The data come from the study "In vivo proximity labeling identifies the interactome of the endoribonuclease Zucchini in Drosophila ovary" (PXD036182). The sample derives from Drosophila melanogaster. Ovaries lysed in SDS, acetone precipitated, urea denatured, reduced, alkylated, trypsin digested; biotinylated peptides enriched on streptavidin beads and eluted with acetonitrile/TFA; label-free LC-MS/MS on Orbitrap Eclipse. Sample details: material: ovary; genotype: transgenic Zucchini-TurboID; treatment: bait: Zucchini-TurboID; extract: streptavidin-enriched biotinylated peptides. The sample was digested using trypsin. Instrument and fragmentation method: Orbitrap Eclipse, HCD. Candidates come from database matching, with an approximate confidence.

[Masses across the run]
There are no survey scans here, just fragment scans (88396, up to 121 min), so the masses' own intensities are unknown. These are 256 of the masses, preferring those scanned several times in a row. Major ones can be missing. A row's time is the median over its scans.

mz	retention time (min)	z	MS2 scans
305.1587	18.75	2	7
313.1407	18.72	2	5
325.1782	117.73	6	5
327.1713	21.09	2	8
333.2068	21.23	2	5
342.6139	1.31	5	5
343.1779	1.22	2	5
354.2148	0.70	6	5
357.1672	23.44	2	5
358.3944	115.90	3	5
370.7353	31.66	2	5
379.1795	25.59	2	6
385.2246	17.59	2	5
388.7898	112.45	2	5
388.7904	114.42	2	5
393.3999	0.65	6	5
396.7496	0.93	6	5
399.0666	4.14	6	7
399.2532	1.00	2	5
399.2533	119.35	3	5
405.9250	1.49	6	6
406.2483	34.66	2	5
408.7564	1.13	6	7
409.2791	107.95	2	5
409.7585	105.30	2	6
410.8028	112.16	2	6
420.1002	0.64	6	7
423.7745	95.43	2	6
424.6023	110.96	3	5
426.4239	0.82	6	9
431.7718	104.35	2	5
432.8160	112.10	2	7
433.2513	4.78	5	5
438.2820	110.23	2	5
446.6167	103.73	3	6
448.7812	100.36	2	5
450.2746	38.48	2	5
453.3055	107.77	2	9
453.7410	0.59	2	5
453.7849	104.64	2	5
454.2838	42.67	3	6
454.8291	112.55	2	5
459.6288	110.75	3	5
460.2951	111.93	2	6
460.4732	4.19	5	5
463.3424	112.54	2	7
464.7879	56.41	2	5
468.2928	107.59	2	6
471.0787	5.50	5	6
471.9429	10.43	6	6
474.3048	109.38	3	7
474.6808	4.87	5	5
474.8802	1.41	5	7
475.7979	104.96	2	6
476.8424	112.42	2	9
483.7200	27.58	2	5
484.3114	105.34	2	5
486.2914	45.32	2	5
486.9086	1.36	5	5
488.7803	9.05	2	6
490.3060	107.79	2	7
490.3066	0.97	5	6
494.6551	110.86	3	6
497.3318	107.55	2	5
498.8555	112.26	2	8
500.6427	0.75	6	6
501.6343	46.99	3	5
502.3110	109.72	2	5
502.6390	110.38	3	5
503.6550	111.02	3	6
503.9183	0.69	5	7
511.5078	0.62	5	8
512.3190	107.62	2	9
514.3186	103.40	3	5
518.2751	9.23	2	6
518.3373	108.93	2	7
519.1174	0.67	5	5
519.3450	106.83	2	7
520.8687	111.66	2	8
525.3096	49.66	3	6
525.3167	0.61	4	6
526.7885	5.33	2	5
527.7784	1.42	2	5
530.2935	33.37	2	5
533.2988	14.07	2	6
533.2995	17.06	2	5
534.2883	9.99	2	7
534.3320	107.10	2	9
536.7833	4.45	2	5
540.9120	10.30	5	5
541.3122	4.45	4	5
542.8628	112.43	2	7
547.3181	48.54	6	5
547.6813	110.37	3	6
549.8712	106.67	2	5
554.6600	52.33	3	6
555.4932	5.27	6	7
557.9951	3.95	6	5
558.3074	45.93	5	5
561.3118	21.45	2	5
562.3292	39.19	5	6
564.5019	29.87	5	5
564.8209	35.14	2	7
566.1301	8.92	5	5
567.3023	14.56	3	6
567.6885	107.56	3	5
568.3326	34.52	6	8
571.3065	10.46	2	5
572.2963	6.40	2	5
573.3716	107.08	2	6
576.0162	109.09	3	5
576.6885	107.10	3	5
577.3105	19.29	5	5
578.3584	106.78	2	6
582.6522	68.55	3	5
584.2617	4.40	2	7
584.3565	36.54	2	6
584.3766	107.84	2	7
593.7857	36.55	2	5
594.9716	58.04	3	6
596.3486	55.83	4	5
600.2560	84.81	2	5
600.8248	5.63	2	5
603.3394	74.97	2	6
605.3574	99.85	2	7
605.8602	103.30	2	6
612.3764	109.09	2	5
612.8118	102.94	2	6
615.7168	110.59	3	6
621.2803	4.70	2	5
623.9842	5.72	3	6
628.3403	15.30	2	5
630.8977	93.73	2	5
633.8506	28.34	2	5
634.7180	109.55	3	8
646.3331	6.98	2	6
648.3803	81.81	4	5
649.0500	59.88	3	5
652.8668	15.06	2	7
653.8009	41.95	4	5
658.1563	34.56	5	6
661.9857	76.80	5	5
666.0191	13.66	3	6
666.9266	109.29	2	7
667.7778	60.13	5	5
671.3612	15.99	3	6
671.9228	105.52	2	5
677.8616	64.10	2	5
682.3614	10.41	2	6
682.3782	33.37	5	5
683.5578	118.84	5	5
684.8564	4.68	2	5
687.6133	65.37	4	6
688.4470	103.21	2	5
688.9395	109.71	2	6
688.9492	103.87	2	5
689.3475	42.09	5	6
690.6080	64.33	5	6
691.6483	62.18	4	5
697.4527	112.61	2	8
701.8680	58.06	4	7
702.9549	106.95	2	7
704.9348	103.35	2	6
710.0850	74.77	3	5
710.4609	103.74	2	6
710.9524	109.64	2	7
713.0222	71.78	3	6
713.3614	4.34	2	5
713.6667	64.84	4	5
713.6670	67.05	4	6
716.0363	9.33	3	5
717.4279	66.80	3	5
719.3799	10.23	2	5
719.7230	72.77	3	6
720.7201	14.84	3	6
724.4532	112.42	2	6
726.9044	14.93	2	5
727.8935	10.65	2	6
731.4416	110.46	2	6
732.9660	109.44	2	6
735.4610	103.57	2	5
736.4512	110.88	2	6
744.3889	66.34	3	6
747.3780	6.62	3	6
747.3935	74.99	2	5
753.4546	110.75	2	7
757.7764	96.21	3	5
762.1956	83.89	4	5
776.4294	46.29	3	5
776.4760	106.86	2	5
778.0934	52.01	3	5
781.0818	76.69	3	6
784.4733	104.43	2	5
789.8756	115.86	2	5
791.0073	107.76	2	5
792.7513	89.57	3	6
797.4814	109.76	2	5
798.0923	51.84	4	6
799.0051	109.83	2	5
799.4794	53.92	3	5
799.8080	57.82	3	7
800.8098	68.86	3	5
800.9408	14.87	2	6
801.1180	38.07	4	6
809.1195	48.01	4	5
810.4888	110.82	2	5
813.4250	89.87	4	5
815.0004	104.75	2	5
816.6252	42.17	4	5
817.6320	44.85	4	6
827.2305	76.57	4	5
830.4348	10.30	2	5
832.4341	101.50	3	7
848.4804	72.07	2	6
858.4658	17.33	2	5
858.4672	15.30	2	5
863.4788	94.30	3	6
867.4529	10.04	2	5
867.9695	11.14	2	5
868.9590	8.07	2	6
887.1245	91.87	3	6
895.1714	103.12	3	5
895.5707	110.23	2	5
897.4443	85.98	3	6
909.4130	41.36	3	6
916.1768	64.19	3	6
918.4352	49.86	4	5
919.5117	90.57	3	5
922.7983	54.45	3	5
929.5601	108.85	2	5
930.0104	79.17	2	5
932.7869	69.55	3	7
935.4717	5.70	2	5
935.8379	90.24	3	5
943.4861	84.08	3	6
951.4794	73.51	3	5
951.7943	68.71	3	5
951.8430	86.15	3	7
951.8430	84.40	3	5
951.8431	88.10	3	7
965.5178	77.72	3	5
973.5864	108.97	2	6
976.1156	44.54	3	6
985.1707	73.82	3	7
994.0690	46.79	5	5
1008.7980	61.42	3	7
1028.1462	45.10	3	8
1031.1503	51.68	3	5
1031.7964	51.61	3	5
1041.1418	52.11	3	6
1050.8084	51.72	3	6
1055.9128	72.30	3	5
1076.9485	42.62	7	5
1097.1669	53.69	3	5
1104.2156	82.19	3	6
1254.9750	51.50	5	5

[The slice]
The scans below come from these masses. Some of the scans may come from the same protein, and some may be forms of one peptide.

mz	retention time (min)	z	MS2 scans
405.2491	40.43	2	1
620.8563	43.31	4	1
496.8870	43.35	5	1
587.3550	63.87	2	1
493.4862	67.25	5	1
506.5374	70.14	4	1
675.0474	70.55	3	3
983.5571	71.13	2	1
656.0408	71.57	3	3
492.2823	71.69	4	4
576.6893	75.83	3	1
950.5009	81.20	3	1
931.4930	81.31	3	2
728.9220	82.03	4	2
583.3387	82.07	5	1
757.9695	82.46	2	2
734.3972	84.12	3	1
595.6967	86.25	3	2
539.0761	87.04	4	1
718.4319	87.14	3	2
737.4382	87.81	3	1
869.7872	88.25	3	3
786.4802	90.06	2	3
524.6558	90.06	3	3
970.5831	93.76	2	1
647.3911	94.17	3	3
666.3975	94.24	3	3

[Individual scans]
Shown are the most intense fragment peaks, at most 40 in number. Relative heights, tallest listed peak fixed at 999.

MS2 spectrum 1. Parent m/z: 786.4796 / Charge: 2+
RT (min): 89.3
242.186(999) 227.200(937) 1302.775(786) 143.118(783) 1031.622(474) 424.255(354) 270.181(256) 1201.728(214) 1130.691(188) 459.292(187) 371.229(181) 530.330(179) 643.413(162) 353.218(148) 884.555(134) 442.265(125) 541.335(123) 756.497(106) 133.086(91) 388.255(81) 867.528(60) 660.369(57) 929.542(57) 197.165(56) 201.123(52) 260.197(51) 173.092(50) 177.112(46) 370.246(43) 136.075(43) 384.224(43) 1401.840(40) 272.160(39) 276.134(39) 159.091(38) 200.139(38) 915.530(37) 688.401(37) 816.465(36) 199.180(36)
Top candidate: [+57.0215]-LVTAVFQILAAQLK
Est. probability: 0.85
Ions assigned: 242.186 [a(2)], 1302.775 [y(12)], 143.118 [a(1)], 1031.622 [y(9)], 424.255 [b(4)-18], 270.181 [b(2)], 1201.728 [y(11)], 1130.691 [y(10)], 459.292 [y(4)], 371.229 [b(3)], 530.330 [y(5)], 643.413 [y(6)], 353.218 [b(3)-18], 884.555 [y(8)], 442.265 [b(4)], 541.335 [b(5)], 756.497 [y(7)], 388.255 [y(3)], 867.528 [y(8)-17], 929.542 [b(8)], 201.123 [internal-VT], 260.197 [y(2)], 173.092 [internal-TA], 370.246 [y(3)-18], 384.224 [internal-LAAQ], 1401.840 [y(13)], 272.160 [internal-VTA], 276.134 [internal-FQ], 688.401 [b(6)], 816.465 [b(7)]

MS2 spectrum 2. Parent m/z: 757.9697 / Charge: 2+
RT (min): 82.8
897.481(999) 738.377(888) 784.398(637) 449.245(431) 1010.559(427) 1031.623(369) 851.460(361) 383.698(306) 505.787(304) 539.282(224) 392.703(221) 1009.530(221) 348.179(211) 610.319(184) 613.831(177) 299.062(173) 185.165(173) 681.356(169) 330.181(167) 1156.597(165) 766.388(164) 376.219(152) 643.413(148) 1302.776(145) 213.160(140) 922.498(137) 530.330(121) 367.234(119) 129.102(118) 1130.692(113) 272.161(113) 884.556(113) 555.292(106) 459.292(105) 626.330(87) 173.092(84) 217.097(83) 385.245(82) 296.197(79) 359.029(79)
Relative to scan 1, the neutral mass is about 57.02 Da lighter. The peaks in common include that scan's y(4), y(5), y(6), y(8), y(9), y(10) and y(12). Shifted by that mass: scan 1's b(2) to 213.160, b(4) to 385.245.
Top candidate: LVTAVFQILAAQLK
Est. probability: 0.99
Ions assigned: 1031.623 [y(9)], 185.165 [a(2)], 643.413 [y(6)], 1302.776 [y(12)], 213.160 [b(2)], 530.330 [y(5)], 367.234 [b(4)-18], 129.102 [y(1)-18], 1130.692 [y(10)], 884.556 [y(8)], 459.292 [y(4)], 385.245 [b(4)], 296.197 [b(3)-18]

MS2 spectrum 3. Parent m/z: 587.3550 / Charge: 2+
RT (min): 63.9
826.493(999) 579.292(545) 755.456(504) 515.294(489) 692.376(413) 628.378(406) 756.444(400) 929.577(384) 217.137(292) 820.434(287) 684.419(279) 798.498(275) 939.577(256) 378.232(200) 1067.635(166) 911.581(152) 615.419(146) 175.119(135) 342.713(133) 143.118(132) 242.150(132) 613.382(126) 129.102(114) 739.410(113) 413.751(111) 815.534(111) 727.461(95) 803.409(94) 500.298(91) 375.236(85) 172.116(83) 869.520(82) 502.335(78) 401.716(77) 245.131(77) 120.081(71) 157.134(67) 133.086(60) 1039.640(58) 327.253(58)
Top candidate: MINSLITLLR
Est. probability: 0.99
Ions assigned: 929.577 [y(8)], 217.137 [a(2)], 615.419 [y(5)], 175.119 [y(1)], 815.534 [y(7)], 502.335 [y(4)], 245.131 [b(2)]
Likely co-fragmented peptide: RPFVIAAALQLGM[+15.9949]SLR, charge 3, m/z 587.01; its peaks: 375.236 [y(3)], 500.298 [b(4)], 579.292 [y(5)], 613.382 [b(5)], 684.419 [b(6)], 692.376 [y(6)], 755.456 [b(7)], 820.434 [y(7)], 826.493 [b(8)], 939.577 [b(9)], 1067.635 [b(10)]

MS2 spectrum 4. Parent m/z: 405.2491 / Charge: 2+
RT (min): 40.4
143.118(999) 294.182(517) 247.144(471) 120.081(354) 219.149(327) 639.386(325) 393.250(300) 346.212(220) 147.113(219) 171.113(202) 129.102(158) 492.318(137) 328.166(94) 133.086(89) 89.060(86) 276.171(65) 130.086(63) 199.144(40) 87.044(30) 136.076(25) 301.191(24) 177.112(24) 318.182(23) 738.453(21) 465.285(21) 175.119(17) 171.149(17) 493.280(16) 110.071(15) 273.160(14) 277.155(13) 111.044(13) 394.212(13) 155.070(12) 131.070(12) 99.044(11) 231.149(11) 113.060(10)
Top candidate: AVFVVFK
Est. probability: 0.99
Ions assigned: 143.118 [a(2)], 294.182 [y(2)], 247.144 [internal-VF], 120.081 [F immonium], 219.149 [internal-VF-28], 639.386 [y(5)], 393.250 [y(3)], 346.212 [internal-VFV], 147.113 [y(1)], 171.113 [b(2)], 129.102 [y(1)-18], 492.318 [y(4)], 276.171 [y(2)-18], 130.086 [y(1)-17], 199.144 [internal-VV], 318.182 [b(3)], 738.453 [y(6)], 171.149 [internal-VV-28], 493.280 [internal-FVVF], 277.155 [y(2)-17]

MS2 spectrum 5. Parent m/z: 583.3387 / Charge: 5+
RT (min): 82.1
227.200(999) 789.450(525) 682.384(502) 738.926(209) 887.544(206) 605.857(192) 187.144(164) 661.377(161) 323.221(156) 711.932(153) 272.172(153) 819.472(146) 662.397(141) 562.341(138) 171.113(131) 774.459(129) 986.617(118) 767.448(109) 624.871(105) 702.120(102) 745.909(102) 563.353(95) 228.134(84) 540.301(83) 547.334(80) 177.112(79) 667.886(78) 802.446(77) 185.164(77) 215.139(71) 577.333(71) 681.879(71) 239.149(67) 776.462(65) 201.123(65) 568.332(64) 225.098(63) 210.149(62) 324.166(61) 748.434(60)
Top candidate: [-17.0265]-QPLKLNAAKAC[+57.0215]AIQVLSHVLLNFKPR
Est. probability: 0.99
Ions assigned: 789.450 [b(22)^3], 887.544 [y(7)], 605.857 [y(10)^2], 661.377 [y(5)], 711.932 [y(12)^2], 272.172 [y(2)], 819.472 [b(8)], 662.397 [y(11)^2], 562.341 [y(9)^2], 774.459 [y(6)], 986.617 [y(8)], 767.448 [y(13)-17^2], 745.909 [b(14)^2], 563.353 [b(5)], 228.134 [internal-LN], 547.334 [y(4)], 802.446 [b(8)-17], 681.879 [b(13)^2], 201.123 [internal-LS], 568.332 [b(16)^3], 225.098 [internal-SH], 324.166 [internal-SHV], 748.434 [b(7)]

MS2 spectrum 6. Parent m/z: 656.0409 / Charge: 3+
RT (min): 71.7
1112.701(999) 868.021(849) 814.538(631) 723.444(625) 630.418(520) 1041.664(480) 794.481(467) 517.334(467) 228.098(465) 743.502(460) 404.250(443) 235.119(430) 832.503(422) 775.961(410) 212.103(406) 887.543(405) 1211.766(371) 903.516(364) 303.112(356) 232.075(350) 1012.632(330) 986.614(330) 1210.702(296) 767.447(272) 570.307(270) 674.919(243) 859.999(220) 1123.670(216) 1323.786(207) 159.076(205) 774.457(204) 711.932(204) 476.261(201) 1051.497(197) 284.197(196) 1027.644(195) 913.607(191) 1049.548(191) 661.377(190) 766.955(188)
Relative to scan 5, this peptide measures about 946.56 Da lighter. Recurring here: scan 5's y(5), y(6), y(7), y(8) and y(12)^2.
Top candidate: AC[+57.0215]AIQVLSHVLLNFKPR
Est. probability: 0.99
Ions assigned: 868.021 [y(15)^2], 832.503 [y(14)^2], 775.961 [y(13)^2], 887.543 [y(7)], 303.112 [b(3)], 232.075 [b(2)], 986.614 [y(8)], 1210.702 [y(10)], 767.447 [y(13)-17^2], 1123.670 [y(9)], 1323.786 [y(11)], 774.457 [y(6)], 711.932 [y(12)^2], 661.377 [y(5)], 766.955 [y(13)-18^2]

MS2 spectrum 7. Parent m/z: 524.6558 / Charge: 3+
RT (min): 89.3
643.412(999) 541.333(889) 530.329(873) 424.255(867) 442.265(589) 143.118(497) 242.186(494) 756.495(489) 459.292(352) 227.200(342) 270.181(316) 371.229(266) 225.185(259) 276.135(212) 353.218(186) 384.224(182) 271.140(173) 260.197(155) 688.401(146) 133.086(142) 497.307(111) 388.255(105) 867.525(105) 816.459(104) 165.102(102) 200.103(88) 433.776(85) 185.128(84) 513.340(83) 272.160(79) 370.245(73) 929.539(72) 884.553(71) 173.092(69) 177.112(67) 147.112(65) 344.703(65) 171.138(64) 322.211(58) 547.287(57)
The same neutral mass as scan 1, in a different charge state and at about the same time. Shared peaks include that scan's b(8), y(2), y(3), y(4), y(5), y(6), y(7) and y(8).
Top candidate: [+57.0215]-LVTAVFQILAAQLK
Est. probability: 0.75
Ions assigned: 643.412 [y(6)], 541.333 [b(5)], 530.329 [y(5)], 424.255 [b(4)-18], 442.265 [b(4)], 143.118 [a(1)], 242.186 [a(2)], 756.495 [y(7)], 459.292 [y(4)], 270.181 [b(2)], 371.229 [b(3)], 276.135 [internal-FQ], 353.218 [b(3)-18], 384.224 [internal-LAAQ], 271.140 [internal-AAQ], 260.197 [y(2)], 688.401 [b(6)], 388.255 [y(3)], 867.525 [y(8)-17], 816.459 [b(7)], 200.103 [internal-AQ], 185.128 [internal-LA], 513.340 [a(5)], 272.160 [internal-VTA], 370.245 [y(3)-18], 929.539 [b(8)], 884.553 [y(8)], 173.092 [internal-TA], 147.112 [y(1)], 322.211 [y(6)^2]

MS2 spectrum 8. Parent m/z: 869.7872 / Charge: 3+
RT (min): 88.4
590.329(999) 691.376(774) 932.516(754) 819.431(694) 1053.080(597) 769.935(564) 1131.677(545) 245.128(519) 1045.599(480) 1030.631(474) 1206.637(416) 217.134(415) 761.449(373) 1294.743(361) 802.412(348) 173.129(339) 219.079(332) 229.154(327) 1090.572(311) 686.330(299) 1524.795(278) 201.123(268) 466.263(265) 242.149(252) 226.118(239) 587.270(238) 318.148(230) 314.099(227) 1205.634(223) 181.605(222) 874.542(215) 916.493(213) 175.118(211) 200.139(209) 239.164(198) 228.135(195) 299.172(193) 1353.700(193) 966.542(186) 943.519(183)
Top candidate: EDSLAAVGQLVTAFC[+57.0215]ILQTPQFAK
Est. probability: 0.90
Ions assigned: 590.329 [y(5)], 691.376 [y(6)], 932.516 [y(8)], 819.431 [y(7)], 1045.599 [y(9)], 802.412 [y(7)-17], 686.330 [b(7)], 1524.795 [y(13)], 201.123 [y(2)-17], 242.149 [internal-AAV], 587.270 [b(6)], 314.099 [b(3)-18], 1205.634 [y(10)], 200.139 [y(2)-18], 228.135 [internal-AVG], 299.172 [internal-GQL]

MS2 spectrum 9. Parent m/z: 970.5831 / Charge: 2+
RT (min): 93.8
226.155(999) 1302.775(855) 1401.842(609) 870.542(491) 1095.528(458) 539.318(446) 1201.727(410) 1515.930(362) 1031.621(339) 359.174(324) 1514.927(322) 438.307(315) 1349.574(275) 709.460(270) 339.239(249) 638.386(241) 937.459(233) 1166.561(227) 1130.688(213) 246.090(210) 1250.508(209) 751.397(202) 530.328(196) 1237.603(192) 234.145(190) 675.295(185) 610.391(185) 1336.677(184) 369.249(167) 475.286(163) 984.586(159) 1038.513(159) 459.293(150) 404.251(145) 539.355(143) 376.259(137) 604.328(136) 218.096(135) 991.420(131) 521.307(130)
Relative to scan 1, the neutral mass is about 368.21 Da heavier. Recurring here: that scan's y(4), y(5), y(9), y(10), y(11), y(12) and y(13). Shifted by that mass: scan 1's b(2) to 638.386 (b(6) here).
Top candidate: AEPKLVTAVFQILAAQLK
Est. probability: 0.99
Ions assigned: 1302.775 [y(12)], 1401.842 [y(13)], 870.542 [y(16)^2], 539.318 [b(5)], 1201.727 [y(11)], 1515.930 [y(14) iso1], 1031.621 [y(9)], 1514.927 [y(14)], 438.307 [internal-PKLV], 339.239 [internal-PKL], 638.386 [b(6)], 1130.688 [y(10)], 530.328 [y(5)], 610.391 [a(6)], 369.249 [internal-ILAA], 459.293 [y(4)], 539.355 [internal-PKLVT], 521.307 [b(5)-18]
Likely co-fragmented peptide: NMITGTSQADC[+57.0215]AVLIVAAGTGEFEAGISK, charge 3, m/z 971.14; its peaks: 234.145 [y(2)], 246.090 [b(2)], 359.174 [b(3)], 404.251 [y(4)], 475.286 [y(5)], 604.328 [y(6)], 751.397 [y(7)], 937.459 [y(9)], 1038.513 [y(10)], 1095.528 [y(11)], 1166.561 [y(12)], 1237.603 [y(13)], 1250.508 [b(12)], 1336.677 [y(14)], 1349.574 [b(13)]

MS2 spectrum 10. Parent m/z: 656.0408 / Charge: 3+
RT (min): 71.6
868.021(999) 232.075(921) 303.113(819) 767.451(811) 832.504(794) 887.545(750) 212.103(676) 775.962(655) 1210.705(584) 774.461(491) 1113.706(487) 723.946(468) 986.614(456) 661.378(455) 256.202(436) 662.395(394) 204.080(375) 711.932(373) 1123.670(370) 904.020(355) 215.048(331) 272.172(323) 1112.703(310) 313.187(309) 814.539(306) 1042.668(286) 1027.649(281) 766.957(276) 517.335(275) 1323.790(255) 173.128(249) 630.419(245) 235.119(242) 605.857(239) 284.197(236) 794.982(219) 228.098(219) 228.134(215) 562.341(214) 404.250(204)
The same precursor as scan 6 and at about the same time. Recurring here: scan 6's y(8), y(9), y(10), y(11), y(12)^2, y(13)^2, y(14)^2 and y(15)^2.
Top candidate: AC[+57.0215]AIQVLSHVLLNFKPR
Est. probability: 0.99
Ions assigned: 868.021 [y(15)^2], 232.075 [b(2)], 303.113 [b(3)], 767.451 [y(13)-17^2], 832.504 [y(14)^2], 887.545 [y(7)], 775.962 [y(13)^2], 1210.705 [y(10)], 774.461 [y(6)], 986.614 [y(8)], 661.378 [y(5)], 662.395 [y(11)^2], 204.080 [a(2)], 711.932 [y(12)^2], 1123.670 [y(9)], 272.172 [y(2)], 313.187 [internal-AIQ], 766.957 [y(13)-18^2], 1323.790 [y(11)], 605.857 [y(10)^2], 228.134 [internal-QV], 562.341 [y(9)^2]

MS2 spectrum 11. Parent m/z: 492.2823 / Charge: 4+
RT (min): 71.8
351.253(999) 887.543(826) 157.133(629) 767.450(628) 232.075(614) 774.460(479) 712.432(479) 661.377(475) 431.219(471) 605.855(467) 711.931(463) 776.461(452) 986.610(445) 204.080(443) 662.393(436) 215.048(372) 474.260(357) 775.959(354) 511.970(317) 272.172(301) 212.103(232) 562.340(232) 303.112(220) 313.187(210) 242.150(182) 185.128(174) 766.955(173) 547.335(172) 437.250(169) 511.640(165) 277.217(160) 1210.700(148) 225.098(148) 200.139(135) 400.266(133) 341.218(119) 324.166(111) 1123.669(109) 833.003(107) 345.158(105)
The same neutral mass as scan 10, at another charge and at about the same time. Shared peaks include that scan's y(8), y(9), y(9)^2, y(10), y(10)^2, y(11)^2, y(12)^2 and y(13)^2.
Top candidate: AC[+57.0215]AIQVLSHVLLNFKPR
Est. probability: 0.99
Ions assigned: 887.543 [y(7)], 157.133 [internal-AI-28], 767.450 [y(13)-17^2], 232.075 [b(2)], 774.460 [y(6)], 712.432 [y(12)^2 iso1], 661.377 [y(5)], 605.855 [y(10)^2], 711.931 [y(12)^2], 776.461 [y(13)^2 iso1], 986.610 [y(8)], 204.080 [a(2)], 662.393 [y(11)^2], 775.959 [y(13)^2], 272.172 [y(2)], 562.340 [y(9)^2], 303.112 [b(3)], 313.187 [internal-AIQ], 242.150 [internal-IQ], 185.128 [internal-AI], 766.955 [y(13)-18^2], 547.335 [y(4)], 437.250 [internal-VLSH], 1210.700 [y(10)], 225.098 [internal-SH], 400.266 [y(3)], 341.218 [internal-IQV], 324.166 [internal-SHV], 1123.669 [y(9)], 345.158 [internal-C[+57.0215]AI]

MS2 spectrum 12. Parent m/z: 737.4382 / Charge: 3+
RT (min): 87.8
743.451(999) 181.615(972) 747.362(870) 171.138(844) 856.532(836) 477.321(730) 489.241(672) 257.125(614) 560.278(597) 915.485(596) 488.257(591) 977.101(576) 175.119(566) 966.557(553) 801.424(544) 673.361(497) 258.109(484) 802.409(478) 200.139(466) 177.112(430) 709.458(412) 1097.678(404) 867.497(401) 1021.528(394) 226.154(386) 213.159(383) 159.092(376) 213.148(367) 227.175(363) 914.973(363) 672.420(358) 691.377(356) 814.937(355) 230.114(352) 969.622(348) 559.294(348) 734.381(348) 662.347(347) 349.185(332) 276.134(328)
Top candidate: [+57.0215]-AEPKLVTAVFQILAAQLKGR
Est. probability: 0.35
Ions assigned: 743.451 [y(7)], 856.532 [y(8)], 977.101 [y(18)^2], 175.119 [y(1)], 966.557 [b(9)], 258.109 [b(2)], 1097.678 [y(10)], 867.497 [b(8)], 672.420 [y(6)], 230.114 [a(2)], 969.622 [y(9)]

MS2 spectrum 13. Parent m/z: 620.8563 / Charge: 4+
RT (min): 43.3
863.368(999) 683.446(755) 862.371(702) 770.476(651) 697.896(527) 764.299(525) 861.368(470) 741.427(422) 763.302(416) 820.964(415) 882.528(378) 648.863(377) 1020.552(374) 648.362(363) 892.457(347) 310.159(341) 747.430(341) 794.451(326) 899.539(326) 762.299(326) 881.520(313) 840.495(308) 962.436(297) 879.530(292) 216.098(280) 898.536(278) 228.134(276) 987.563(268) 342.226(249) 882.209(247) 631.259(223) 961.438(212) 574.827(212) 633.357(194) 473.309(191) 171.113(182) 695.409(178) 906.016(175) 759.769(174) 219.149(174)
Top candidate: VSQINKAVFVVFKKMQGSQLTK
Est. probability: 0.99
Ions assigned: 697.896 [y(12)^2], 741.427 [b(7)], 820.964 [y(14)^2], 648.863 [y(11)^2 iso1], 1020.552 [y(9)], 648.362 [y(11)^2], 892.457 [y(8)], 747.430 [y(13)^2], 794.451 [y(21)^3], 840.495 [b(8)], 987.563 [b(9)], 574.827 [y(10)^2], 633.357 [y(6)], 906.016 [y(16)^2]

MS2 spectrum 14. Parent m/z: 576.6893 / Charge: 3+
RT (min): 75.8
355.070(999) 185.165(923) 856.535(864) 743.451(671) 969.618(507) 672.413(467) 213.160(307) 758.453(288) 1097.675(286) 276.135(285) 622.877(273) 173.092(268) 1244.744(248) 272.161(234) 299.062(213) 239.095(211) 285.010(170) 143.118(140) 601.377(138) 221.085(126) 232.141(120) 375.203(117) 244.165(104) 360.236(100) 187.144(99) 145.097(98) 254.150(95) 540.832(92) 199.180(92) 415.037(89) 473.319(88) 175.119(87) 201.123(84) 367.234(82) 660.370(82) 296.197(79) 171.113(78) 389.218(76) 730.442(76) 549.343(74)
Relative to scan 2, the neutral mass is about 213.12 Da heavier. Shared peaks include that scan's b(2). Moved by the same mass: scan 2's y(4) to 672.413 (y(6) here), y(5) to 743.451 (y(7) here), y(6) to 856.535 (y(8) here), y(8) to 1097.675 (y(10) here), y(9) to 1244.744 (y(11) here).
Top candidate: LVTAVFQILAAQLKGR
Est. probability: 0.99
Ions assigned: 185.165 [a(2)], 856.535 [y(8)], 743.451 [y(7)], 969.618 [y(9)], 672.413 [y(6)], 213.160 [b(2)], 758.453 [y(14)^2], 1097.675 [y(10)], 276.135 [internal-FQ], 622.877 [y(11)^2], 173.092 [internal-TA], 1244.744 [y(11)], 272.161 [internal-VTA], 143.118 [internal-AV-28], 601.377 [y(5)], 232.141 [y(2)], 375.203 [internal-VFQ], 360.236 [y(3)], 145.097 [internal-TA-28], 254.150 [internal-VTA-18], 540.832 [y(10)-17^2], 473.319 [y(4)], 175.119 [y(1)], 201.123 [internal-VT], 367.234 [b(4)-18], 296.197 [b(3)-18], 171.113 [internal-AV], 389.218 [internal-FQI], 549.343 [y(10)^2]

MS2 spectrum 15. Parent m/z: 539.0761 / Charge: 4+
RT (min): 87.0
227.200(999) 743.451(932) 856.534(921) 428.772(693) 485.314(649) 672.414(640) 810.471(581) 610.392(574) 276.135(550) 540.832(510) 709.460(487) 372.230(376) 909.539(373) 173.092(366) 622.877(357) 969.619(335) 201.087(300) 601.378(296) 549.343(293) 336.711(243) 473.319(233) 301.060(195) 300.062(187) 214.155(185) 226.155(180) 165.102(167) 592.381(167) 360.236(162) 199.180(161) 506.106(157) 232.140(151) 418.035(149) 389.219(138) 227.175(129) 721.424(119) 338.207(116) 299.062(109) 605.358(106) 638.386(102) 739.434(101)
Against scan 9, the neutral mass is about 213.12 Da heavier. Shared peaks include scan 9's b(6). Shifted by that mass: scan 9's y(4) to 672.414 (y(6) here), y(5) to 743.451 (y(7) here).
Top candidate: AEPKLVTAVFQILAAQLKGR
Est. probability: 0.99
Ions assigned: 743.451 [y(7)], 856.534 [y(8)], 428.772 [y(8)^2], 485.314 [y(9)^2], 672.414 [y(6)], 810.471 [b(8)], 610.392 [a(6)], 276.135 [internal-FQ], 540.832 [y(10)-17^2], 372.230 [y(7)^2], 909.539 [b(9)], 173.092 [a(2)], 622.877 [y(11)^2], 969.619 [y(9)], 201.087 [b(2)], 601.378 [y(5)], 549.343 [y(10)^2], 336.711 [y(6)^2], 473.319 [y(4)], 226.155 [internal-PK], 360.236 [y(3)], 199.180 [internal-IL-28], 232.140 [y(2)], 389.219 [internal-FQI], 227.175 [internal-IL], 721.424 [b(7)-18], 638.386 [b(6)], 739.434 [b(7)]

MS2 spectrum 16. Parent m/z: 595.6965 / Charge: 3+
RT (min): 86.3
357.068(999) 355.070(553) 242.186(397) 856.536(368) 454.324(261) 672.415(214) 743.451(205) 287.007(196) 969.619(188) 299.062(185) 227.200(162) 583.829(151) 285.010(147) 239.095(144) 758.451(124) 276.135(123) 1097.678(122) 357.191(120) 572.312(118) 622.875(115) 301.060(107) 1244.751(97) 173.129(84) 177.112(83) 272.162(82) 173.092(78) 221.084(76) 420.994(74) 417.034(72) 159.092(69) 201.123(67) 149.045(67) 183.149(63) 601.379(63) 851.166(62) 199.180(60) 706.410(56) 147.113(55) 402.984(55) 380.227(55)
Relative to scan 14, the neutral mass is about 57.02 Da heavier. The peaks in common include that scan's y(6), y(7), y(8), y(9), y(10), y(11), y(11)^2 and y(14)^2.
Top candidate: [+57.0215]-LVTAVFQILAAQLKGR
Est. probability: 0.65
Ions assigned: 242.186 [a(2)], 856.536 [y(8)], 672.415 [y(6)], 743.451 [y(7)], 969.619 [y(9)], 758.451 [y(14)^2], 1097.678 [y(10)], 622.875 [y(11)^2], 1244.751 [y(11)], 272.162 [internal-VTA], 601.379 [y(5)]

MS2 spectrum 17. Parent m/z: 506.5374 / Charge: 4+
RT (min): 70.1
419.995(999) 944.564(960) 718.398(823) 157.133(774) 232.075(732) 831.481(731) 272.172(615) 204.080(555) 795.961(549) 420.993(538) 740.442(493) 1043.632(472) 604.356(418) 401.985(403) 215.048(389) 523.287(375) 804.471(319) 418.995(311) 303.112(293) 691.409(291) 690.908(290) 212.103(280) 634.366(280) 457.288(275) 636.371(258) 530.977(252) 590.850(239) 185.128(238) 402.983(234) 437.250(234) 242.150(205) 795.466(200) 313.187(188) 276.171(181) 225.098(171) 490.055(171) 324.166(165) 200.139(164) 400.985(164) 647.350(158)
Against scan 6, the neutral mass is about 57.02 Da heavier. Shared peaks include that scan's b(2) and b(3). Shifted by that mass, divided by the ion's charge: that scan's y(5) to 718.398, y(6) to 831.481, y(7) to 944.564, y(8) to 1043.632, y(12)^2 to 740.442.
Top candidate: AC[+57.0215]AIQVLSHVLLNFK[+57.0215]PR
Est. probability: 0.90
Ions assigned: 944.564 [y(7)], 718.398 [y(5)], 157.133 [internal-AI-28], 232.075 [b(2)], 831.481 [y(6)], 272.172 [y(2)], 204.080 [a(2)], 795.961 [y(13)-17^2], 740.442 [y(12)^2], 1043.632 [y(8)], 604.356 [y(4)], 804.471 [y(13)^2], 303.112 [b(3)], 691.409 [y(11)^2 iso1], 690.908 [y(11)^2], 634.366 [y(10)^2], 457.288 [y(3)], 590.850 [y(9)^2], 185.128 [internal-AI], 437.250 [internal-VLSH], 242.150 [internal-IQ], 795.466 [y(13)-18^2], 313.187 [internal-AIQ], 225.098 [internal-SH], 324.166 [internal-SHV]

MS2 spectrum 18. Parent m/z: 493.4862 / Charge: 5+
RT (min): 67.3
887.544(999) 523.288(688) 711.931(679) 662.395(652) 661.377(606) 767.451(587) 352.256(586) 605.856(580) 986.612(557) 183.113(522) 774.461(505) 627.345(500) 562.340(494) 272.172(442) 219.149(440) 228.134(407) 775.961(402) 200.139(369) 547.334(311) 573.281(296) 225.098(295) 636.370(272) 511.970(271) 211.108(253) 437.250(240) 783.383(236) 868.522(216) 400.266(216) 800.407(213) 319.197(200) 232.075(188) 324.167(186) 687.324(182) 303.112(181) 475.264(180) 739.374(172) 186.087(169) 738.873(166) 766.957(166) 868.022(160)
Against scan 6, this peptide measures about 497.29 Da heavier. Recurring here: scan 6's y(5), y(6), y(7), y(8), y(12)^2, y(13)^2 and y(15)^2. Shifted by that mass: scan 6's b(3) to 800.407 (b(8) here).
Top candidate: LNAAKAC[+57.0215]AIQVLSHVLLNFKPR
Est. probability: 0.99
Ions assigned: 887.544 [y(7)], 711.931 [y(12)^2], 662.395 [y(11)^2], 661.377 [y(5)], 767.451 [y(13)-17^2], 605.856 [y(10)^2], 986.612 [y(8)], 774.461 [y(6)], 562.340 [y(9)^2], 272.172 [y(2)], 228.134 [b(2)], 775.961 [y(13)^2], 200.139 [a(2)], 547.334 [y(4)], 225.098 [internal-SH], 211.108 [b(2)-17], 437.250 [internal-VLSH], 783.383 [b(8)-17], 868.522 [y(15)^2 iso1], 400.266 [y(3)], 800.407 [b(8)], 232.075 [internal-AC[+57.0215]], 324.167 [internal-SHV], 303.112 [internal-AC[+57.0215]A], 186.087 [internal-NA], 766.957 [y(13)-18^2], 868.022 [y(15)^2]

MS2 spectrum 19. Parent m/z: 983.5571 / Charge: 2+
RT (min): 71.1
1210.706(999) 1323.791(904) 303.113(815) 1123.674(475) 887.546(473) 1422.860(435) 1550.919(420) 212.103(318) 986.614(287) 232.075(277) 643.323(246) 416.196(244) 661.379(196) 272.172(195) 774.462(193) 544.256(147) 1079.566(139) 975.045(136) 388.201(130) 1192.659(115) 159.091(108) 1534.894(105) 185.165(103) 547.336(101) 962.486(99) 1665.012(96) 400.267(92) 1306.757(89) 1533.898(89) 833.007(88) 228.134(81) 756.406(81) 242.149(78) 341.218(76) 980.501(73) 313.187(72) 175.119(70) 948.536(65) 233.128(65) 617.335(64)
Same neutral mass as scan 11, in a different charge state. Shared peaks include that scan's y(3), y(4), y(5), y(6), y(7), y(8), y(9) and y(10).
Top candidate: AC[+57.0215]AIQVLSHVLLNFKPR
Est. probability: 0.99
Ions assigned: 1210.706 [y(10)], 1323.791 [y(11)], 303.113 [b(3)], 1123.674 [y(9)], 887.546 [y(7)], 1422.860 [y(12)], 1550.919 [y(13)], 986.614 [y(8)], 232.075 [b(2)], 643.323 [b(6)], 416.196 [b(4)], 661.379 [y(5)], 272.172 [y(2)], 774.462 [y(6)], 544.256 [b(5)], 1079.566 [b(10)], 975.045 [p-17^2], 388.201 [a(4)], 1192.659 [b(11)], 1534.894 [y(13)-17 iso1], 547.336 [y(4)], 962.486 [b(9)-18], 400.267 [y(3)], 1306.757 [y(11)-17], 1533.898 [y(13)-17], 228.134 [internal-QV], 756.406 [b(7)], 242.149 [internal-IQ], 341.218 [internal-IQV], 980.501 [b(9)], 313.187 [internal-AIQ], 175.119 [y(1)]

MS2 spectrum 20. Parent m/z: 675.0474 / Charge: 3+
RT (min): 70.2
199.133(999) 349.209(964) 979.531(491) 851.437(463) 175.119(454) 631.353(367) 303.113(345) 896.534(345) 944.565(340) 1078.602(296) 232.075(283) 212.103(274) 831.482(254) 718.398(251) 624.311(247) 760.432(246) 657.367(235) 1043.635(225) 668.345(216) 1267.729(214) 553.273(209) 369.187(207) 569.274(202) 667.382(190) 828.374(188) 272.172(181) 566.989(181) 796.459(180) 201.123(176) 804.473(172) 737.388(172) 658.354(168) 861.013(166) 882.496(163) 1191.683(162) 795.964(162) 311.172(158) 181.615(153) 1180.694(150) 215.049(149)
Same neutral mass as scan 17, at another charge and at about the same time. Shared peaks include that scan's b(2), b(3), y(2), y(5), y(6), y(7), y(8) and y(13)^2.
Top candidate: AC[+57.0215]AIQVLSHVLLNFK[+57.0215]PR
Est. probability: 0.70
Ions assigned: 175.119 [y(1)], 303.113 [b(3)], 896.534 [y(15)^2], 944.565 [y(7)], 232.075 [b(2)], 831.482 [y(6)], 718.398 [y(5)], 1043.635 [y(8)], 1267.729 [y(10)], 272.172 [y(2)], 796.459 [y(13)-17^2 iso1], 804.473 [y(13)^2], 861.013 [y(14)^2], 795.964 [y(13)-17^2], 1180.694 [y(9)]

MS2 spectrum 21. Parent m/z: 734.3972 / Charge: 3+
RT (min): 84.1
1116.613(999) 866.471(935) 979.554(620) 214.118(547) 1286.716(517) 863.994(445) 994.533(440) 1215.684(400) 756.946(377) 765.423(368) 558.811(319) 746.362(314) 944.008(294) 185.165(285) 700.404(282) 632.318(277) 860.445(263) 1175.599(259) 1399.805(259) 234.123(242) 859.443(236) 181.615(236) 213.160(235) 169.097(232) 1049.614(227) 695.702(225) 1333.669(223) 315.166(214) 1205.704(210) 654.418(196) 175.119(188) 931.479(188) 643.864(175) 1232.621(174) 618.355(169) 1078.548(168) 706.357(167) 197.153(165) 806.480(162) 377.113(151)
Top candidate: VNTC[+57.0215]DVLLAVHLTFSSVLGR
Est. probability: 0.99
Ions assigned: 1116.613 [y(10)], 866.471 [y(8)], 979.554 [y(9)], 214.118 [b(2)], 1286.716 [y(12)], 863.994 [y(16)^2], 994.533 [y(18)^2], 1215.684 [y(11)], 756.946 [y(14)^2], 765.423 [y(7)], 558.811 [y(10)^2], 944.008 [y(17)^2], 700.404 [y(13)^2], 1399.805 [y(13)], 315.166 [b(3)], 175.119 [y(1)], 643.864 [y(12)^2], 618.355 [y(6)], 806.480 [y(15)^2], 377.113 [internal-TC[+57.0215]D]
Likely co-fragmented peptide: VLASGLLLVTGPFALNSC[+57.0215]PLR, charge 3, m/z 733.42; its peaks: 213.160 [b(2)], 632.318 [y(5)], 654.418 [b(7)], 746.362 [y(6)], 859.443 [y(7)]

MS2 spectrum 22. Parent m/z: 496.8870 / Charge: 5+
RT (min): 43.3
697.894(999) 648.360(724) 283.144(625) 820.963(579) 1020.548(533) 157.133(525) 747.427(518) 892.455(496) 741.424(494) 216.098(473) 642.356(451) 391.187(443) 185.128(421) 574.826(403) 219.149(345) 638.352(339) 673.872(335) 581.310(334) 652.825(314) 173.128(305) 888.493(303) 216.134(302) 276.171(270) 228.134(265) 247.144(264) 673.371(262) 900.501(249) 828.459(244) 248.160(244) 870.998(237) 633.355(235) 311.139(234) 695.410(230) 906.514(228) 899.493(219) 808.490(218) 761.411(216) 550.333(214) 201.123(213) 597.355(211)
Same neutral mass as scan 13, in a different charge state and at about the same time. The peaks in common include that scan's y(6), y(8), y(9), y(10)^2, y(11)^2, y(12)^2, y(13)^2 and y(14)^2.
Top candidate: VSQINKAVFVVFKKMQGSQLTK
Est. probability: 0.99
Ions assigned: 697.894 [y(12)^2], 648.360 [y(11)^2], 820.963 [y(14)^2], 1020.548 [y(9)], 747.427 [y(13)^2], 892.455 [y(8)], 741.424 [b(7)], 574.826 [y(10)^2], 248.160 [y(2)], 633.355 [y(6)], 761.411 [y(7)]

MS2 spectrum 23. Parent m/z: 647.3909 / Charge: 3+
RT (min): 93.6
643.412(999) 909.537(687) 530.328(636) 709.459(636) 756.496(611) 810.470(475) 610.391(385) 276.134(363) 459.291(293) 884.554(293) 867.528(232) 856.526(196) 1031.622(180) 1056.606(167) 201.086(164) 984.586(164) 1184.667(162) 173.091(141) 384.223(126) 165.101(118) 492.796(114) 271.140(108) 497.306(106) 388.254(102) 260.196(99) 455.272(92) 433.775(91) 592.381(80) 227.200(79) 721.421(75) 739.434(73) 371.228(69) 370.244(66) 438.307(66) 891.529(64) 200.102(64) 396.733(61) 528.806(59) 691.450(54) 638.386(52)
The same neutral mass as scan 9, at another charge and at about the same time. Shared peaks include scan 9's b(6), y(4), y(5) and y(9).
Top candidate: AEPKLVTAVFQILAAQLK
Est. probability: 0.99
Ions assigned: 643.412 [y(6)], 909.537 [b(9)], 530.328 [y(5)], 756.496 [y(7)], 810.470 [b(8)], 610.391 [a(6)], 276.134 [internal-FQ], 459.291 [y(4)], 884.554 [y(8)], 867.528 [y(8)-17], 1031.622 [y(9)], 1056.606 [b(10)], 201.086 [b(2)], 1184.667 [b(11)], 173.091 [a(2)], 384.223 [internal-LAAQ], 271.140 [internal-AAQ], 388.254 [y(3)], 260.196 [y(2)], 455.272 [b(9)^2], 721.421 [b(7)-18], 739.434 [b(7)], 371.228 [y(3)-17], 370.244 [y(3)-18], 438.307 [internal-PKLV], 891.529 [b(9)-18], 200.102 [internal-AQ], 396.733 [b(8)-18^2], 528.806 [b(10)^2], 638.386 [b(6)]

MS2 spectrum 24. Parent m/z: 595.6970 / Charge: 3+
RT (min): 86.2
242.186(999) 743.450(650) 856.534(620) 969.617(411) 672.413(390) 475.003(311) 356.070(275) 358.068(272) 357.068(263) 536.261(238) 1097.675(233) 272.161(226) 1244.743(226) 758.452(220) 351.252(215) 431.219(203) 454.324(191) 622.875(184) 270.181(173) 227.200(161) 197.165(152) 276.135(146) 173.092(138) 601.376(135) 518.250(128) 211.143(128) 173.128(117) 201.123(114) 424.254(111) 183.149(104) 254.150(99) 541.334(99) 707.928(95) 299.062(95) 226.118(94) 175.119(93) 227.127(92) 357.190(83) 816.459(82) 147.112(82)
Relative to scan 14, the neutral mass is about 57.02 Da heavier. Recurring here: scan 14's y(6), y(7), y(8), y(9), y(10), y(11), y(11)^2 and y(14)^2. Shifted by that mass: scan 14's b(2) to 270.181.
Top candidate: [+57.0215]-LVTAVFQILAAQLKGR
Est. probability: 0.60
Ions assigned: 242.186 [a(2)], 743.450 [y(7)], 856.534 [y(8)], 969.617 [y(9)], 672.413 [y(6)], 1097.675 [y(10)], 272.161 [internal-VTA], 1244.743 [y(11)], 758.452 [y(14)^2], 622.875 [y(11)^2], 270.181 [b(2)], 276.135 [internal-FQ], 173.092 [internal-TA], 601.376 [y(5)], 173.128 [internal-VT-28], 201.123 [internal-VT], 424.254 [b(4)-18], 254.150 [internal-VTA-18], 541.334 [b(5)], 707.928 [y(13)^2], 175.119 [y(1)], 816.459 [b(7)]

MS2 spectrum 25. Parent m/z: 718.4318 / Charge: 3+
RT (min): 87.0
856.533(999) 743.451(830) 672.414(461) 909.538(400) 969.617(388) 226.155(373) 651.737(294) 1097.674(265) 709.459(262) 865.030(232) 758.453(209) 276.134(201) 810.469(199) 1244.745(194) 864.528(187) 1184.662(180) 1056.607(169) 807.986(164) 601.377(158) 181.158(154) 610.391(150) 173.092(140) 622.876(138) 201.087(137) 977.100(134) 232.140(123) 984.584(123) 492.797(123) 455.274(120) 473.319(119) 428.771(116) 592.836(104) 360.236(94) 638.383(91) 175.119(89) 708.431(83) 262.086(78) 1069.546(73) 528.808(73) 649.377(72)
Same neutral mass as scan 15, in a different charge state and at about the same time. Shared peaks include scan 15's y(4), y(5), y(6), y(7), y(8), y(8)^2, y(9) and y(11)^2.
Top candidate: AEPKLVTAVFQILAAQLKGR
Est. probability: 0.99
Ions assigned: 856.533 [y(8)], 743.451 [y(7)], 672.414 [y(6)], 909.538 [b(9)], 969.617 [y(9)], 226.155 [internal-PK], 651.737 [y(18)^3], 1097.674 [y(10)], 865.030 [y(16)^2 iso1], 758.453 [y(14)^2], 276.134 [internal-FQ], 810.469 [b(8)], 1244.745 [y(11)], 864.528 [y(16)^2], 1184.662 [b(11)], 1056.607 [b(10)], 807.986 [y(15)^2], 601.377 [y(5)], 610.391 [a(6)], 173.092 [a(2)], 622.876 [y(11)^2], 201.087 [b(2)], 977.100 [y(18)^2], 232.140 [y(2)], 455.274 [b(9)^2], 473.319 [y(4)], 428.771 [y(8)^2], 592.836 [b(11)^2], 360.236 [y(3)], 638.383 [b(6)], 175.119 [y(1)], 528.808 [b(10)^2], 649.377 [b(12)^2]

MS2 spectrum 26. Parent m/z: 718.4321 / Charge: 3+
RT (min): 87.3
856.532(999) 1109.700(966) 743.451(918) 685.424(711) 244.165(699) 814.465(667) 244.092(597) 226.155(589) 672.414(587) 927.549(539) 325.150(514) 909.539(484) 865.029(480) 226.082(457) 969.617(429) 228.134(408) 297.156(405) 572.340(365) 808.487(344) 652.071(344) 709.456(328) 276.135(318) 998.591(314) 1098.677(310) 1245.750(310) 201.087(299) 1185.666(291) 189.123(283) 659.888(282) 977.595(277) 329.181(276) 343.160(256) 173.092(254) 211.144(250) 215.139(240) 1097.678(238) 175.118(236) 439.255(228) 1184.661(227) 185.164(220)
Same neutral mass as scan 15, in a different charge state and at about the same time. Shared peaks include that scan's b(2), b(9), y(6), y(7), y(8) and y(9).
Top candidate: AEPKLVTAVFQILAAQLKGR
Est. probability: 0.90
Ions assigned: 856.532 [y(8)], 743.451 [y(7)], 672.414 [y(6)], 909.539 [b(9)], 969.617 [y(9)], 1098.677 [y(10) iso1], 201.087 [b(2)], 1185.666 [b(11) iso1], 173.092 [a(2)], 1097.678 [y(10)], 175.118 [y(1)], 1184.661 [b(11)]

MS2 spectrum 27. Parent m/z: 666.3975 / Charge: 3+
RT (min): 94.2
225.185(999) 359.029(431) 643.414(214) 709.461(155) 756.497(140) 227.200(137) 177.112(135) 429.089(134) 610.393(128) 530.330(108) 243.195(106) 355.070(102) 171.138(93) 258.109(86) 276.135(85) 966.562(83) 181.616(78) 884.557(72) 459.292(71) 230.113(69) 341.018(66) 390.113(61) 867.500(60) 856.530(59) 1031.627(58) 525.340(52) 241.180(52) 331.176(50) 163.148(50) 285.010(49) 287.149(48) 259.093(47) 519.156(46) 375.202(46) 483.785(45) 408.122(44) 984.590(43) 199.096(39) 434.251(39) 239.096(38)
Top candidate: [+57.0215]-AEPKLVTAVFQILAAQLK
Est. probability: 0.35
Ions assigned: 643.414 [y(6)], 756.497 [y(7)], 610.393 [internal-PKLVTA], 530.330 [y(5)], 258.109 [b(2)], 966.562 [b(9)], 884.557 [y(8)], 459.292 [y(4)], 230.113 [a(2)], 867.500 [b(8)], 1031.627 [y(9)], 375.202 [internal-VFQ], 483.785 [b(9)^2], 434.251 [b(8)^2]

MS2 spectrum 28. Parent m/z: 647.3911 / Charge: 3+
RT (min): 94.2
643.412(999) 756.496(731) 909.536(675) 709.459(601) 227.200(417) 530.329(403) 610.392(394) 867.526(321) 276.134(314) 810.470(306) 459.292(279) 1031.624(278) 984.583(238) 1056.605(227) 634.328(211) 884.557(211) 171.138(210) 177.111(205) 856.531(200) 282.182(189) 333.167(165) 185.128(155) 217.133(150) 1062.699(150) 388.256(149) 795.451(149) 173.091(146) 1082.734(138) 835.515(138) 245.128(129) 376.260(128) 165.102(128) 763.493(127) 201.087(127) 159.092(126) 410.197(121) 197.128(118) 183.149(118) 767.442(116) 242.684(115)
The same neutral mass as scan 9, at another charge and at about the same time. The peaks in common include scan 9's y(4), y(5) and y(9).
Top candidate: AEPKLVTAVFQILAAQLK
Est. probability: 0.99
Ions assigned: 643.412 [y(6)], 756.496 [y(7)], 909.536 [b(9)], 530.329 [y(5)], 610.392 [internal-PKLVTA], 867.526 [y(8)-17], 276.134 [internal-FQ], 810.470 [b(8)], 459.292 [y(4)], 1031.624 [y(9)], 1056.605 [b(10)], 884.557 [y(8)], 185.128 [internal-LA], 388.256 [y(3)], 173.091 [a(2)], 201.087 [b(2)]

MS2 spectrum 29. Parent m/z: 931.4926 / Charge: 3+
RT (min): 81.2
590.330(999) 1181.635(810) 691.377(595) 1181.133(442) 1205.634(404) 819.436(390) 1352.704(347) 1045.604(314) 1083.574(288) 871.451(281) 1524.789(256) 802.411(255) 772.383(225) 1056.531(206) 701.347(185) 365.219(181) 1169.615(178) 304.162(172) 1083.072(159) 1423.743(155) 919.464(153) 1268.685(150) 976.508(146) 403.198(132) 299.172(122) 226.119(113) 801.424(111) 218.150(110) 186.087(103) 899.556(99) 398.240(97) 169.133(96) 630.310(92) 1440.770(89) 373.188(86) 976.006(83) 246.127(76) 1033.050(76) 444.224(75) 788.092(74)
Compared with scan 8, this peptide measures about 185.12 Da heavier. Recurring here: scan 8's y(5), y(6), y(7), y(9), y(10) and y(13). Shifted by that mass: that scan's b(6) to 772.383 (b(8) here), b(7) to 871.451 (b(9) here).
Top candidate: GKEDSLAAVGQLVTAFC[+57.0215]ILQTPQFAK
Est. probability: 0.99
Ions assigned: 590.330 [y(5)], 691.377 [y(6)], 1205.634 [y(10)], 819.436 [y(7)], 1352.704 [y(11)], 1045.604 [y(9)], 871.451 [b(9)], 1524.789 [y(13)], 802.411 [y(7)-17], 772.383 [b(8)], 1056.531 [b(11)], 701.347 [b(7)], 365.219 [y(3)], 1169.615 [b(12)], 1423.743 [y(12)], 1268.685 [b(13)], 299.172 [internal-GQL], 226.119 [internal-PQ], 801.424 [y(7)-18], 218.150 [y(2)], 186.087 [internal-GQ], 398.240 [internal-VGQL], 630.310 [b(6)], 1440.770 [b(15)], 373.188 [internal-PQF], 444.224 [internal-PQFA]

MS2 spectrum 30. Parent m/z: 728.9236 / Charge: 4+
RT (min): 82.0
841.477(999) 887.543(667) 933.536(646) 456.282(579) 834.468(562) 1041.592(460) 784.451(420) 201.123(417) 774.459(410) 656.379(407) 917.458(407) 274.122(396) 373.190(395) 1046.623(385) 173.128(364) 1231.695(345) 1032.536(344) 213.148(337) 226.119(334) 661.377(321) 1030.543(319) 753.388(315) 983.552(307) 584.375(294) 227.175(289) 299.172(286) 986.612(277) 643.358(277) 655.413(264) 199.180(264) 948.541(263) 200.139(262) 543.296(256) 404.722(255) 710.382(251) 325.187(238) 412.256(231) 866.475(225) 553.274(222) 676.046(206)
Same neutral mass as scan 5, at another charge and at about the same time. Recurring here: that scan's y(5), y(6), y(7) and y(8).
Top candidate: [-17.0265]-QPLKLNAAKAC[+57.0215]AIQVLSHVLLNFKPR
Est. probability: 0.60
Ions assigned: 887.543 [y(7)], 774.459 [y(6)], 661.377 [y(5)], 983.552 [y(17)^2], 986.612 [y(8)], 676.046 [b(19)^3]

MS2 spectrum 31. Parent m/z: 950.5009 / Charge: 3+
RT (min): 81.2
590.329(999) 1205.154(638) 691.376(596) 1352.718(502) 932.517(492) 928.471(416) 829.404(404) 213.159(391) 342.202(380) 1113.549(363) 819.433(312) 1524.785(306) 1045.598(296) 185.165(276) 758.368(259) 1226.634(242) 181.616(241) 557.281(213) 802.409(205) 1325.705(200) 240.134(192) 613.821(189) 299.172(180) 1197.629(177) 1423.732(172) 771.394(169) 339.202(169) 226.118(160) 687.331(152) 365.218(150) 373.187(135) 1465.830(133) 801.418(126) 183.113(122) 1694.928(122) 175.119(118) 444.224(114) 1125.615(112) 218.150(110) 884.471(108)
Top candidate: [+57.0215]-GKEDSLAAVGQLVTAFC[+57.0215]ILQTPQFAK
Est. probability: 0.45
Alternatives: GK[+57.0215]EDSLAAVGQLVTAFC[+57.0215]ILQTPQFAK (0.25)
Ions assigned (first sequence): 590.329 [y(5)], 691.376 [y(6)], 932.517 [y(8)], 928.471 [b(9)], 829.404 [b(8)], 213.159 [internal-LV], 1113.549 [b(11)], 819.433 [y(7)], 1524.785 [y(13)], 1045.598 [y(9)], 185.165 [internal-LV-28], 758.368 [b(7)], 1226.634 [b(12)], 557.281 [b(11)^2], 802.409 [y(7)-17], 1325.705 [b(13)], 613.821 [b(12)^2], 299.172 [internal-GQL], 1423.732 [y(12)], 226.118 [b(2)-17], 687.331 [b(6)], 365.218 [y(3)], 373.187 [internal-PQF], 801.418 [y(7)-18], 183.113 [y(3)^2], 444.224 [internal-PQFA], 218.150 [y(2)]

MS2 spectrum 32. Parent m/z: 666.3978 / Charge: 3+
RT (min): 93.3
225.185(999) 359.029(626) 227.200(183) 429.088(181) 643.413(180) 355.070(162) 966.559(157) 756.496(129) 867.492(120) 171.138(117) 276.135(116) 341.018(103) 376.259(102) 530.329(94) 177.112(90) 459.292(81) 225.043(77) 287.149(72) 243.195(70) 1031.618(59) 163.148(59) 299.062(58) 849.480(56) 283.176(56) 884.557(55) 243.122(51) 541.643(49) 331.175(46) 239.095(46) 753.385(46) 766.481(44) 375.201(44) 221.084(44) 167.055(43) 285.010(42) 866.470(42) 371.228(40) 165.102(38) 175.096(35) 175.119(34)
Top candidate: [+57.0215]-AEPKLVTAVFQILAAQLK
Est. probability: 0.30
Alternatives: AEPK[+57.0215]LVTAVFQILAAQLK (0.05)
Ions assigned (first sequence): 643.413 [y(6)], 966.559 [b(9)], 756.496 [y(7)], 867.492 [b(8)], 530.329 [y(5)], 459.292 [y(4)], 1031.618 [y(9)], 849.480 [b(8)-18], 884.557 [y(8)], 375.201 [internal-VFQ], 371.228 [y(3)-17]

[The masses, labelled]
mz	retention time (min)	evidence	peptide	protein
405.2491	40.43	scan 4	AVFVVFK	Mybbp1A
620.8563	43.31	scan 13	VSQINKAVFVVFKKMQGSQLTK	Mybbp1A
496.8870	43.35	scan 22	VSQINKAVFVVFKKMQGSQLTK	Mybbp1A
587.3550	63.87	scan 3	MINSLITLLR	Mybbp1A
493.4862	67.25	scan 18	LNAAKAC[+57.0215]AIQVLSHVLLNFKPR	Mybbp1A
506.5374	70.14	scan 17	AC[+57.0215]AIQVLSHVLLNFK[+57.0215]PR	Mybbp1A
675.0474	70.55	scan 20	AC[+57.0215]AIQVLSHVLLNFK[+57.0215]PR (uncertain)	Mybbp1A, if the peptide is right
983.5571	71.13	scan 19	AC[+57.0215]AIQVLSHVLLNFKPR	Mybbp1A
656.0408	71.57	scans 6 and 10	AC[+57.0215]AIQVLSHVLLNFKPR	Mybbp1A
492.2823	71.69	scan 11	AC[+57.0215]AIQVLSHVLLNFKPR	Mybbp1A
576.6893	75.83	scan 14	LVTAVFQILAAQLKGR	Mybbp1A
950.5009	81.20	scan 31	[+57.0215]-GKEDSLAAVGQLVTAFC[+57.0215]ILQTPQFAK (only a guess)	Mybbp1A, if the peptide is right
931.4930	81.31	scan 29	GKEDSLAAVGQLVTAFC[+57.0215]ILQTPQFAK	Mybbp1A
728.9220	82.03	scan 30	[-17.0265]-QPLKLNAAKAC[+57.0215]AIQVLSHVLLNFKPR (uncertain)	Mybbp1A, if the peptide is right
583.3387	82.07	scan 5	[-17.0265]-QPLKLNAAKAC[+57.0215]AIQVLSHVLLNFKPR	Mybbp1A
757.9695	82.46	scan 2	LVTAVFQILAAQLK	Mybbp1A
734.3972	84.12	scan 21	VNTC[+57.0215]DVLLAVHLTFSSVLGR	Mybbp1A
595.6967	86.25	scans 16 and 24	[+57.0215]-LVTAVFQILAAQLKGR (uncertain)	Mybbp1A, if the peptide is right
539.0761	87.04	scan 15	AEPKLVTAVFQILAAQLKGR	Mybbp1A
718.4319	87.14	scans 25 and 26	AEPKLVTAVFQILAAQLKGR	Mybbp1A
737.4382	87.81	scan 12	[+57.0215]-AEPKLVTAVFQILAAQLKGR (only a guess)	Mybbp1A, if the peptide is right
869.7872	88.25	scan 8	EDSLAAVGQLVTAFC[+57.0215]ILQTPQFAK	Mybbp1A
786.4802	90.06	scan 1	[+57.0215]-LVTAVFQILAAQLK	Mybbp1A
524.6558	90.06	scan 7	[+57.0215]-LVTAVFQILAAQLK (uncertain)	Mybbp1A, if the peptide is right
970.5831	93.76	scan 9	AEPKLVTAVFQILAAQLK	Mybbp1A
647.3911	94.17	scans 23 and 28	AEPKLVTAVFQILAAQLK	Mybbp1A
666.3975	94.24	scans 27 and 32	[+57.0215]-AEPKLVTAVFQILAAQLK (only a guess)	Mybbp1A, if the peptide is right

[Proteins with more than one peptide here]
- Scans 1, 2, 3, 4, 5, 6, 8, 9, 10, 11, 13, 14, 15, 17, 18, 19, 21, 22, 23, 25, 26, 28 and 29: 13 peptides of Myb-binding protein 1A (Mybbp1A, Q9W5E4). These scans cover residues 69-90, 92-101, 170-215, 259-278 and 337-362 of its 1133 residues. Scans 7, 12, 16, 20, 24, 27, 30, 31 and 32 may belong here too.